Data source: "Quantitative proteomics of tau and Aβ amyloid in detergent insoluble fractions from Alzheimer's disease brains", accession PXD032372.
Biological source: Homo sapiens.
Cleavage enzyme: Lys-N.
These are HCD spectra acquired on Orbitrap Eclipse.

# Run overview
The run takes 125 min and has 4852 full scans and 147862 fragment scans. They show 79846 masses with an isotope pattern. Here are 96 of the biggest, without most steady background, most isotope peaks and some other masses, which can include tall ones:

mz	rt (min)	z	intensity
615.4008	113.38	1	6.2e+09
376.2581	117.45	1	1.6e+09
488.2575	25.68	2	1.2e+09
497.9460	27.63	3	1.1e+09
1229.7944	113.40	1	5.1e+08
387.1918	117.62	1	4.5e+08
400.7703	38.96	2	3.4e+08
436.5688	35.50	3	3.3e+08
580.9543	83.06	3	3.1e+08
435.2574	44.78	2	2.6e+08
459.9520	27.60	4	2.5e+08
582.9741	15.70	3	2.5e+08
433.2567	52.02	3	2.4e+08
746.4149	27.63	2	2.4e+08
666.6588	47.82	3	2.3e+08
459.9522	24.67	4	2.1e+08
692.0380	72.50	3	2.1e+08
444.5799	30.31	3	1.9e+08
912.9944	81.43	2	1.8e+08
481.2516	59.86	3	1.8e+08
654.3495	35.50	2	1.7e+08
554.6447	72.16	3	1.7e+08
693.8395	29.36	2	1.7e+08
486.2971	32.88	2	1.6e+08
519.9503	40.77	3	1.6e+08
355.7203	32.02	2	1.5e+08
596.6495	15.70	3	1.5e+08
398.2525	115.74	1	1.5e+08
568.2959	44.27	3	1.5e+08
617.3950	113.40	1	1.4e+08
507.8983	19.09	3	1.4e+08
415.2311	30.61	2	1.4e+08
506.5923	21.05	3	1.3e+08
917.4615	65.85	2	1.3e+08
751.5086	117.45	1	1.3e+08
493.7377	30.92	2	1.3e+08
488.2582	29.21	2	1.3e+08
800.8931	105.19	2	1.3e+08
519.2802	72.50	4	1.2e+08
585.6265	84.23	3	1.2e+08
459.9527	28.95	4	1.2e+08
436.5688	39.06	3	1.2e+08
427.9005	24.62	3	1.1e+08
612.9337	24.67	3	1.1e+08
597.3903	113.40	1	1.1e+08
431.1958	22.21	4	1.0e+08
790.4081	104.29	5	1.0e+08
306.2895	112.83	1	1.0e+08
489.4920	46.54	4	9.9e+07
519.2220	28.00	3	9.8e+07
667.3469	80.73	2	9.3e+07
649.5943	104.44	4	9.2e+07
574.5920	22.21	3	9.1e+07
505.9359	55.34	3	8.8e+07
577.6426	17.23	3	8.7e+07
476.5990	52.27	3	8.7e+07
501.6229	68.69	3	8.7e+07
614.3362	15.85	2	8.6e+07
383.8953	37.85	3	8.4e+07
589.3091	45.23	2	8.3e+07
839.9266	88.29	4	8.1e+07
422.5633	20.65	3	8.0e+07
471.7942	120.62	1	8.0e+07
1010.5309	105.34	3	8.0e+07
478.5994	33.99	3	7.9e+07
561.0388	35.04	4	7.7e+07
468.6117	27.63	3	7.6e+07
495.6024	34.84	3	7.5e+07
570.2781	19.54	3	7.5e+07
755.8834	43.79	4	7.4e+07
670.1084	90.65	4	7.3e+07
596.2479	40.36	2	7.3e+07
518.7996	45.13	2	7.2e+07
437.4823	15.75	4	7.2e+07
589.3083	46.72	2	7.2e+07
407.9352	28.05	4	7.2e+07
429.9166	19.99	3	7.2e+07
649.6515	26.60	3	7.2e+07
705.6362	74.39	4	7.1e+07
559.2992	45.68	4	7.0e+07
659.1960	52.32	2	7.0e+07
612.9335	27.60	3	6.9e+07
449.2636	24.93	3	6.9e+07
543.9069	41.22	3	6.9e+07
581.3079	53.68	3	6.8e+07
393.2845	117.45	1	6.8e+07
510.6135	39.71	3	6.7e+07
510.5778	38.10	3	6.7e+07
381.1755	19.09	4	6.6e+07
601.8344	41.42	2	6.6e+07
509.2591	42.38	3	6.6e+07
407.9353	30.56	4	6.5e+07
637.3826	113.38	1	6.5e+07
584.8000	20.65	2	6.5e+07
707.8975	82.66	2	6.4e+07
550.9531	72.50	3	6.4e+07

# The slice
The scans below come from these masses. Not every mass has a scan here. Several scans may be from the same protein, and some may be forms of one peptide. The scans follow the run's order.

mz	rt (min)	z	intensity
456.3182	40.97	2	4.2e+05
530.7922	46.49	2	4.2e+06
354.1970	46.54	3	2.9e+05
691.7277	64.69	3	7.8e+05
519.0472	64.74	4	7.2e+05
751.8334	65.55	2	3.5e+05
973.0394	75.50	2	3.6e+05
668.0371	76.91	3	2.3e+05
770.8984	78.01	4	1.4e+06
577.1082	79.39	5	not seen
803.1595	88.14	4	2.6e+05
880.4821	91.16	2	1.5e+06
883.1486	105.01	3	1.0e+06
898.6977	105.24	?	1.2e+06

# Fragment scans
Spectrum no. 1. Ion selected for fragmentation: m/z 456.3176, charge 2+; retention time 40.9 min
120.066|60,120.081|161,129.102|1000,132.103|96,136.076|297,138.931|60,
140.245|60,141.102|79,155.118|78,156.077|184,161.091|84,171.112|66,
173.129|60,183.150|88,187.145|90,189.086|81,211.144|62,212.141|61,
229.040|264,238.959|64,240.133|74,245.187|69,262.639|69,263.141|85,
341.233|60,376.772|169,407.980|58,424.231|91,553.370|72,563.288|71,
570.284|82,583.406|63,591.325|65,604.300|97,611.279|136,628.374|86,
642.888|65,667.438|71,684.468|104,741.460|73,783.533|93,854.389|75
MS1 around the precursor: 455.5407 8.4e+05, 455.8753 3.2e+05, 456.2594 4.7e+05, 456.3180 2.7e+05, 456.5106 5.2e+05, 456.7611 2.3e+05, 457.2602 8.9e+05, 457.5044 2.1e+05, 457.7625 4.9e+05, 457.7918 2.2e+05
Peaks accounted for:
132.103  y1 +L
245.187  y2 +I
583.406  y5 +LKP
684.468  y6 +T
783.533  y7 +V
667.438  b6
211.144  b2-17
553.370  b5-17
Hits: {"KVTLKPIL": "55%", "KVTKPLLL": "15%", "KKVPTIIL": "10%", "KVLLAAALI": "5%"}

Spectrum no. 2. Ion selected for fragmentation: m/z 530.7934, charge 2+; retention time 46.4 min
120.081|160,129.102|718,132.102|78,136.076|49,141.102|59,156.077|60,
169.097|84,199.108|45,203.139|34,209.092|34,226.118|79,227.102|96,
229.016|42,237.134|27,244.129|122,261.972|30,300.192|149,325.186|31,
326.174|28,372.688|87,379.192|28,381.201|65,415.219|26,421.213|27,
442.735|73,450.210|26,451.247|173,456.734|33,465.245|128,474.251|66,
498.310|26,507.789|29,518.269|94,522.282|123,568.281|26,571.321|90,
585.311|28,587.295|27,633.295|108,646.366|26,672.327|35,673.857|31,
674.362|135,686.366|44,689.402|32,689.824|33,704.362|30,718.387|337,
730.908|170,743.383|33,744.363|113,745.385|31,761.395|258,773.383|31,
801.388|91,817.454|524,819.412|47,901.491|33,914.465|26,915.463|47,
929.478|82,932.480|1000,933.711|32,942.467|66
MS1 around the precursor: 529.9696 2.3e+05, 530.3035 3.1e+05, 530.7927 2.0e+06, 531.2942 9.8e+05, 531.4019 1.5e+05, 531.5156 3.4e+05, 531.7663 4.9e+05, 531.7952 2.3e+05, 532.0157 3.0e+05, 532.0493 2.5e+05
Peaks accounted for:
132.102  y1 +L
203.139  y2 +A
300.192  y3 +P
415.219  y4 +D
571.321  y5 +R
718.387  y6 +F
817.454  y7 +V
932.480  y8 +D
244.129  b2 +KD
646.366  b5 +VFR
761.395  b6 +D
381.201  b6^2
929.478  b8 +PA
465.245  b8^2
914.465  y8-18
915.463  y8-17
226.118  b2-18
227.102  b2-17
325.186  b3-18
326.174  b3-17
743.383  b6-18
744.363  b6-17
372.688  b6-17^2
421.213  b7-17^2
456.734  b8-17^2
901.491  a8
522.282  parent-17^2
141.102  internal PA-28
169.097  internal PA
518.269  internal DVFR
120.081  imm F
Hits: {"KDVFRDPAL": "99%"}
Protein: Large ribosomal subunit protein eL27 (RPL27, P61353)

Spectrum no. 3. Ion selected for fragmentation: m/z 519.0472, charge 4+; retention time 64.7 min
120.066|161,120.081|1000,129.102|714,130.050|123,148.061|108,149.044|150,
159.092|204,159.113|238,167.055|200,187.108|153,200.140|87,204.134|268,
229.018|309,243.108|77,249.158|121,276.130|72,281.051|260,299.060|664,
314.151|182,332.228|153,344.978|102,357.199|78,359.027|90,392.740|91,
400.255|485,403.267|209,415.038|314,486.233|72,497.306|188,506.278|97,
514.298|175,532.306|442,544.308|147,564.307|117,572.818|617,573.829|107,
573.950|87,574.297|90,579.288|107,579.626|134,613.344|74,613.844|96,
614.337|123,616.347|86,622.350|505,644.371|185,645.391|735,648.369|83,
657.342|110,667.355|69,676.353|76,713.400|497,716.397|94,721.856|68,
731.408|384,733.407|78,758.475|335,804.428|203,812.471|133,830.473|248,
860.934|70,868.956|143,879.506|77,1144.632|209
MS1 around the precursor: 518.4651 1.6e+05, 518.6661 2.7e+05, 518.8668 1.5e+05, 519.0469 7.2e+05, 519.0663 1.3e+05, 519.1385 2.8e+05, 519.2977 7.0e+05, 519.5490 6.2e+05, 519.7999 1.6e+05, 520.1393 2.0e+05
Peaks accounted for:
204.134  y2 +GK
332.228  y3 +K
403.267  y4 +A
532.306  y5 +E
645.391  y6 +I
758.475  y7 +L
544.308  y10^2 +SNQ
1144.632  y11 +G
572.818  y11^2
622.350  y12^2 +V
200.140  b2 +KA
400.255  b4 +SI
497.306  b5 +P
249.158  b5^2
644.371  b6 +F
731.408  b7 +S
830.473  b8 +V
129.102  y1-18
187.108  y2-17
514.298  y5-18
564.307  y11-17^2
613.344  y12-18^2
613.844  y12-17^2
713.400  b7-18
357.199  b7-18^2
812.471  b8-18
243.108  internal NQ
120.081  imm F
Hits: {"KASIPFSVVGSNQLIEAKGK": "99%"}
Protein: Septin-2 (SEPTIN2, Q15019)

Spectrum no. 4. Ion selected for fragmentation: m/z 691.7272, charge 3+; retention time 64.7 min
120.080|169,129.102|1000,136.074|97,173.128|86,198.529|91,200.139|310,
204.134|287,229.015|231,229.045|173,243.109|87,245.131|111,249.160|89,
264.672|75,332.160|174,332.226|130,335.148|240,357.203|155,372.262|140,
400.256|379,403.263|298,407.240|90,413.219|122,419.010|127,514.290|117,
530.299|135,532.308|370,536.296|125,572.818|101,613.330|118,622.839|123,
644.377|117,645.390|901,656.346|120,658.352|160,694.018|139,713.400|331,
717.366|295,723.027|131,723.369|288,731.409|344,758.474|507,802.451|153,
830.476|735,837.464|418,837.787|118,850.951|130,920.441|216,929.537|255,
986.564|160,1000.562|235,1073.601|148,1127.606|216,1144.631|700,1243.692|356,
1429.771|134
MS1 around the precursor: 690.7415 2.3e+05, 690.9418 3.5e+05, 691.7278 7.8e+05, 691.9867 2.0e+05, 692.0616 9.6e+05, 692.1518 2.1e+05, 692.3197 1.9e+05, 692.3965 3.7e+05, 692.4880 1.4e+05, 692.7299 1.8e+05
Same neutral mass as scan 3, at another charge and at about the same time. Shared peaks include scan 3's y2, y3, y4, y5, y6, y7, y11 and y11^2.
Peaks accounted for:
204.134  y2 +GK
332.226  y3 +K
403.263  y4 +A
532.308  y5 +E
645.390  y6 +I
758.474  y7 +L
1000.562  y9 +NQ
1144.631  y11 +GS
572.818  y11^2
1243.692  y12 +V
837.464  y16^2
200.139  b2 +KA
400.256  b4 +SI
249.160  b5^2 +P
644.377  b6 +F
731.409  b7 +S
830.476  b8 +V
929.537  b9 +V
986.564  b10 +G
1073.601  b11 +S
658.352  b13^2 +NQ
129.102  y1-18
514.290  y5-18
1127.606  y11-17
713.400  b7-18
357.203  b7-18^2
372.262  a4
243.109  internal NQ
332.160  internal PFS
530.299  internal PFSVV
120.080  imm F
Hits: {"KASIPFSVVGSNQLIEAKGK": "99%"}
Protein: Septin-2 (SEPTIN2, Q15019)

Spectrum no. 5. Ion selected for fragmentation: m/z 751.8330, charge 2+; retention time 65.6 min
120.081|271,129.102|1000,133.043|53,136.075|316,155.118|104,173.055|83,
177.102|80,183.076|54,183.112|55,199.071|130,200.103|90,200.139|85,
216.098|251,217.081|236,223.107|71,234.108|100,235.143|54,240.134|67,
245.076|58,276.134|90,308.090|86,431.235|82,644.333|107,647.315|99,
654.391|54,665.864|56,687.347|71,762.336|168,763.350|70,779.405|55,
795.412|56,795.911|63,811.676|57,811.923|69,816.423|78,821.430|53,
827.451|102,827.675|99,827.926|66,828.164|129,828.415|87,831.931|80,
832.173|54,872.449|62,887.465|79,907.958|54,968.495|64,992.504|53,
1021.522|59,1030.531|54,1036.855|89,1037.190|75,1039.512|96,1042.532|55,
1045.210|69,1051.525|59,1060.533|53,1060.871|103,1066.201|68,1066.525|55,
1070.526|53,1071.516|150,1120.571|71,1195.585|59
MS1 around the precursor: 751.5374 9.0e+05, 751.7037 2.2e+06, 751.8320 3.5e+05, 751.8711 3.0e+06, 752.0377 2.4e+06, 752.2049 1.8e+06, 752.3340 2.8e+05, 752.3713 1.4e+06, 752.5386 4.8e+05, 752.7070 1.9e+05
Peaks accounted for:
308.090  y2 +C[Carbamidomethyl]E
779.405  b6
1195.585  b11
240.134  b2-17
120.081  imm F
133.043  imm C(cam)
Hits: {"KQFLDFGSSNAC[Carbamidomethyl]E": "60%"}
Protein: [Pyruvate dehydrogenase (acetyl-transferring)] kinase isozyme 2, mitochondrial (PDK2, Q15119), if the peptide is right

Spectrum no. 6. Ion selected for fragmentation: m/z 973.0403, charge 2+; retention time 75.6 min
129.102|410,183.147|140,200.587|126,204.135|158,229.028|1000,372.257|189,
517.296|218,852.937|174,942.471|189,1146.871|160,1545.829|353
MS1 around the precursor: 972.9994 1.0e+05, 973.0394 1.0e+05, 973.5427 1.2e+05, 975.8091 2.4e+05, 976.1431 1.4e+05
Peaks accounted for:
204.135  y2 +KG
517.296  y5 +IEA
1545.829  y15
942.471  y9-17
Hits: {"KASIPFSVVGSNQLIEAKG": "60%"}
Protein: Septin-2 (SEPTIN2, Q15019), if the peptide is right

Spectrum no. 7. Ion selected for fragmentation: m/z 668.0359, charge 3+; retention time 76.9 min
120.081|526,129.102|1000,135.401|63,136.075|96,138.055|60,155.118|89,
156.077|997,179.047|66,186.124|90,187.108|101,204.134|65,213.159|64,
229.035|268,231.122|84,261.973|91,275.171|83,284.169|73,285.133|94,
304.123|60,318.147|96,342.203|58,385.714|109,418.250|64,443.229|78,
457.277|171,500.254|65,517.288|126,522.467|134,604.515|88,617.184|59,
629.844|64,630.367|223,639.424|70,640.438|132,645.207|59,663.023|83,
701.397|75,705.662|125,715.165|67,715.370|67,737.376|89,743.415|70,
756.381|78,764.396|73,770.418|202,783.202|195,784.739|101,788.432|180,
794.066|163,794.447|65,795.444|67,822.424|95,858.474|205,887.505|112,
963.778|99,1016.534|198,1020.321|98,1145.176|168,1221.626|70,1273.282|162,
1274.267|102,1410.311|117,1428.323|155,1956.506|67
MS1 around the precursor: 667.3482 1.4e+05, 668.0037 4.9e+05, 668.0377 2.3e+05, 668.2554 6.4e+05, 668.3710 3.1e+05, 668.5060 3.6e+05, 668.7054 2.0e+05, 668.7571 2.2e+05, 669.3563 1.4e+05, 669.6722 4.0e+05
Peaks accounted for:
204.134  y2 +KG
275.171  y3 +A
1016.534  y10
186.124  b1 +[Carbamidomethyl]-K
457.277  b4 +ASI
701.397  b6 +PF
788.432  b7 +S
887.505  b8 +V
743.415  b14^2
187.108  y2-17
500.254  y10-17^2
120.081  b2-18^2
342.203  b6-18^2
770.418  b7-18
385.714  b7-18^2
Hits: {"[Carbamidomethyl]-KASIPFSVVGSNQLIEAKG": "25%", "K[Carbamidomethyl]ASIPFSVVGSNQLIEAKG": "10%"}
Protein: Septin-2 (SEPTIN2, Q15019), if the peptide is right

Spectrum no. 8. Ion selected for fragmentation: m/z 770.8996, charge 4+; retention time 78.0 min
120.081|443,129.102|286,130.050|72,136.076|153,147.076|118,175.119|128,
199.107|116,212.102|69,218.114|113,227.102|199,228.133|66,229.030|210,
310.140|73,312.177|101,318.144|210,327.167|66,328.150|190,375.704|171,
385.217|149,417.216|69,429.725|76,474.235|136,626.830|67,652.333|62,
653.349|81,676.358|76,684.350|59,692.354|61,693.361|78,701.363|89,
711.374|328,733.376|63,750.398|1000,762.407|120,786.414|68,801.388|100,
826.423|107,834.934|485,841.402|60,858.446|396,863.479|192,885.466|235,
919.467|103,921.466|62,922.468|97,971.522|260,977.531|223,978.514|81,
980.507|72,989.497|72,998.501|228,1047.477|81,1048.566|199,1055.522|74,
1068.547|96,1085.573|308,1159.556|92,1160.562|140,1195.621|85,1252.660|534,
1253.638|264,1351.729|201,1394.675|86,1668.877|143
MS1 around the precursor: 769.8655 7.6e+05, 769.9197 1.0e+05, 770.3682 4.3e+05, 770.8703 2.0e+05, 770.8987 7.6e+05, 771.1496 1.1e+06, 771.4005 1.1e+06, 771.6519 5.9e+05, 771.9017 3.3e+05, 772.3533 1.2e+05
Peaks accounted for:
175.119  y1 +R
312.177  y2 +H
653.349  y5 +NQV
750.398  y6 +P
375.704  y6^2
863.479  y7 +L
977.531  y8 +N
1048.566  y9 +A
1195.621  y10 +F
1252.660  y11 +G
626.830  y11^2
1351.729  y12 +V
676.358  y12^2
786.414  y14^2 +GY
1668.877  y15 +P
834.934  y15^2
885.466  y16^2 +T
998.501  y18^2 +PE
1055.522  y19^2 +N
385.217  b3 +KQQ
711.374  b6 +PTQ
858.446  b7 +F
429.725  b7^2
971.522  b8 +I
1085.573  b9 +N
733.376  y6-17
826.423  y15-17^2
989.497  y18-18^2
120.081  b2-18^2
693.361  b6-18
1068.547  b9-17
199.107  internal PT
212.102  internal NP
227.102  internal PE
228.133  internal IN
310.140  internal PET-18
318.144  internal PGY
327.167  internal QPT
328.150  internal PET
417.216  internal PGYV
474.235  internal PTQF
701.363  internal PTQFIN
136.076  imm Y
Hits: {"KQQPTQFINPETPGYVGFANLPNQVHR": "99%"}
Protein: Septin-2 (SEPTIN2, Q15019)

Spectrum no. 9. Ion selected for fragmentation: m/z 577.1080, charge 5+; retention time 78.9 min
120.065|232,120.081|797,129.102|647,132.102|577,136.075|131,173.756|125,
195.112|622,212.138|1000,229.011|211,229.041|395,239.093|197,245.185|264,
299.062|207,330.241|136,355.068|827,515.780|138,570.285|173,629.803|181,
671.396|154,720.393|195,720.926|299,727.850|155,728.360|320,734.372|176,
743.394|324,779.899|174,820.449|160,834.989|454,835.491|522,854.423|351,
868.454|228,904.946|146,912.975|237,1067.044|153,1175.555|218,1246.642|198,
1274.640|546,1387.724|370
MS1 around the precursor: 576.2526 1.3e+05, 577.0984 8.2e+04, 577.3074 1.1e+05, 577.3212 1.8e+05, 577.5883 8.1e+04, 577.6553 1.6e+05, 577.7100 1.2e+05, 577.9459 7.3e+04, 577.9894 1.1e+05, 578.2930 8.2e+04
Peaks accounted for:
132.102  y1 +L
129.102  b2^2 +KK
671.396  b11^2
720.926  b12^2 +V
834.989  b14^2 +VE
868.454  b22^3
120.081  imm F
136.075  imm Y
835.491  b14^2 isotope
Hits: {"KKVRGRLYPWGVVEVENPEHNDFL": "90%"}
Protein: Septin-2 (SEPTIN2, Q15019)

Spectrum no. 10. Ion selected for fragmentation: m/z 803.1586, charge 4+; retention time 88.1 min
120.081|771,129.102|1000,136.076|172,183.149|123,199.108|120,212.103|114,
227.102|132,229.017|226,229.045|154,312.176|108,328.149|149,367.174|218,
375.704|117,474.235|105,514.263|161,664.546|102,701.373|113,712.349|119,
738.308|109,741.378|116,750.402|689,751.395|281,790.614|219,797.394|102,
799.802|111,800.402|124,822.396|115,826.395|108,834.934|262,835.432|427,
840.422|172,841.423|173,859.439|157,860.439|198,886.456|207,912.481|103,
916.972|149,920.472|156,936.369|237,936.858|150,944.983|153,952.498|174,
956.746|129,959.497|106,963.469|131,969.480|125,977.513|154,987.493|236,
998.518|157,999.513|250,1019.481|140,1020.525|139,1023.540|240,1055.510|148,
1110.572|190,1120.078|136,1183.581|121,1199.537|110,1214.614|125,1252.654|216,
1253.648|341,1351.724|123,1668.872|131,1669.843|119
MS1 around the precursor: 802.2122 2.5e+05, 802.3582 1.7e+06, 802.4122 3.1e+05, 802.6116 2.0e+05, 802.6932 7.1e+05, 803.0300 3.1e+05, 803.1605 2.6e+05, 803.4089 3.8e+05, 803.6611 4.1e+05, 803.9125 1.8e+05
Compared with scan 8, the neutral mass is about 129.04 Da heavier. The peaks in common include scan 8's y6^2, y8, y11, y12, y15, y15^2, y18^2 and y19^2. Moved by the same mass: that scan's b3 to 514.263 (b4 here), b6 to 840.422 (b7 here), b7 to 987.493 (b8 here), b9 to 1214.614 (b10 here).
Peaks accounted for:
312.176  y2 +HR
750.402  y6
375.704  y6^2
977.513  y8 +NL
1252.654  y11 +GFA
1351.724  y12 +V
1668.872  y15 +PGY
834.934  y15^2
998.518  y18^2 +PET
1055.510  y19^2 +N
514.263  b4
712.349  b6 +PT
840.422  b7 +Q
987.493  b8 +F
1214.614  b10 +IN
822.396  b7-18
969.480  b8-18
959.497  a8
328.149  internal PET
474.235  internal PTQF
120.081  imm F
136.076  imm Y
835.432  y15^2 isotope
841.423  b7 isotope
Hits: {"[Acetyl]-SKQQPTQFINPETPGYVGFANLPNQVHR": "90%"}
Protein: Septin-2 (SEPTIN2, Q15019)

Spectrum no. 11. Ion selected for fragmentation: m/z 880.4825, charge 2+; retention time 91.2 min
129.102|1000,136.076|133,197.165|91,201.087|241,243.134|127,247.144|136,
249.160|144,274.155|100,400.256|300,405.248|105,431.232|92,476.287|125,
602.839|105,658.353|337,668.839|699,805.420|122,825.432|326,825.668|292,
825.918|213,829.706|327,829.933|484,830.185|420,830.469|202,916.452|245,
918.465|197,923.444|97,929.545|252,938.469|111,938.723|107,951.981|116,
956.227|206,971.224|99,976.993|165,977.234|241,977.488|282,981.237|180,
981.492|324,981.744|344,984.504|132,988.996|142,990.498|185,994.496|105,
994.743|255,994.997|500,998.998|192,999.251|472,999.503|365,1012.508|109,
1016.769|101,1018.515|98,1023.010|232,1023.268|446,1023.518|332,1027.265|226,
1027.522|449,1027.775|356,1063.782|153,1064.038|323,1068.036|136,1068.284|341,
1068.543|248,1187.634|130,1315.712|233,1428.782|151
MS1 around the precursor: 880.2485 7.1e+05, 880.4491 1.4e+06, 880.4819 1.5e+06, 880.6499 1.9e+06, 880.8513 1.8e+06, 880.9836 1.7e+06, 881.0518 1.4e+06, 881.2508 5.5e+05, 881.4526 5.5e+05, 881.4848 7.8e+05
Relative to scan 4, this peptide measures about 313.21 Da lighter. Recurring here: that scan's b4, b8, b9 and b13^2.
Peaks accounted for:
400.256  b4
830.469  b8
929.545  b9 +V
1187.634  b12 +GSN
658.353  b13^2 +Q
1428.782  b14 +L
201.087  y2-18
Hits: {"KASIPFSVVGSNQLIEA": "90%"}
Protein: Septin-2 (SEPTIN2, Q15019)

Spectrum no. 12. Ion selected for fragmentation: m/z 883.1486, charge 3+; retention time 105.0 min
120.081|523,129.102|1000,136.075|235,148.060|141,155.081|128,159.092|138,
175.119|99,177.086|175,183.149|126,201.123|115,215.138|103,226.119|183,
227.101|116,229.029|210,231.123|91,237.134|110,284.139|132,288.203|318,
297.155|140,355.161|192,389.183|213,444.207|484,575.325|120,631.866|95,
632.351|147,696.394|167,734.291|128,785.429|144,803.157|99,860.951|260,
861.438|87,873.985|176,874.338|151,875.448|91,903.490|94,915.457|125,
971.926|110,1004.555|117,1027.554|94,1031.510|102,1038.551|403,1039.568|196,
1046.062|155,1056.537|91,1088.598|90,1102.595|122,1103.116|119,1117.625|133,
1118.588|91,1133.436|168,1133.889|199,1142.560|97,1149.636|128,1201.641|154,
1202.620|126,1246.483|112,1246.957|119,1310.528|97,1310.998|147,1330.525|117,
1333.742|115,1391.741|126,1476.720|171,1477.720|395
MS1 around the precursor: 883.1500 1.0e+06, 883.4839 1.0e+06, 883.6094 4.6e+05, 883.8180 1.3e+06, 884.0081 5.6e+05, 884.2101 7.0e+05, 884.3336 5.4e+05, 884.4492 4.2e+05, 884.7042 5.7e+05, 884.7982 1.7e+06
Peaks accounted for:
148.060  y1 +E
444.207  y5
1038.551  y10
1201.641  y11 +Y
159.092  b3^2 +KST
1333.742  b12
1046.062  b18^2
226.119  internal PGA
297.155  internal PGAA
120.081  imm F
136.075  imm Y
Hits: {"KSTLINSLFLTDLYPERVIPGAAE": "90%"}
Protein: Septin-2 (SEPTIN2, Q15019)

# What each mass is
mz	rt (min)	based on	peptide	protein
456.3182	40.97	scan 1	KVTLKPIL (uncertain)	-
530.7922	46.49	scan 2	KDVFRDPAL	RPL27
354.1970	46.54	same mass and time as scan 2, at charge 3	KDVFRDPAL	RPL27
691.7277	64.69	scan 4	KASIPFSVVGSNQLIEAKGK	SEPTIN2
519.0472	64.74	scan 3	KASIPFSVVGSNQLIEAKGK	SEPTIN2
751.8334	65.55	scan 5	KQFLDFGSSNAC[Carbamidomethyl]E (uncertain)	PDK2, if the peptide is right
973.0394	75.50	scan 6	KASIPFSVVGSNQLIEAKG (uncertain)	SEPTIN2, if the peptide is right
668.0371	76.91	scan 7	[Carbamidomethyl]-KASIPFSVVGSNQLIEAKG (only a guess)	SEPTIN2, if the peptide is right
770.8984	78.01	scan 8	KQQPTQFINPETPGYVGFANLPNQVHR	SEPTIN2
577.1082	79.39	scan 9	KKVRGRLYPWGVVEVENPEHNDFL	SEPTIN2
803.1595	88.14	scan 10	[Acetyl]-SKQQPTQFINPETPGYVGFANLPNQVHR	SEPTIN2
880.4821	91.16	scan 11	KASIPFSVVGSNQLIEA	SEPTIN2
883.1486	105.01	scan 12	KSTLINSLFLTDLYPERVIPGAAE	SEPTIN2
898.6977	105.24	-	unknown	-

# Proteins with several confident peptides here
- Scans 3, 4, 8, 9, 10, 11 and 12: 6 peptides of Septin-2 (SEPTIN2, Q15019). These scans cover residues 2-29, 50-73 and 232-274 of its 361 residues. Scans 6 and 7 may belong here too.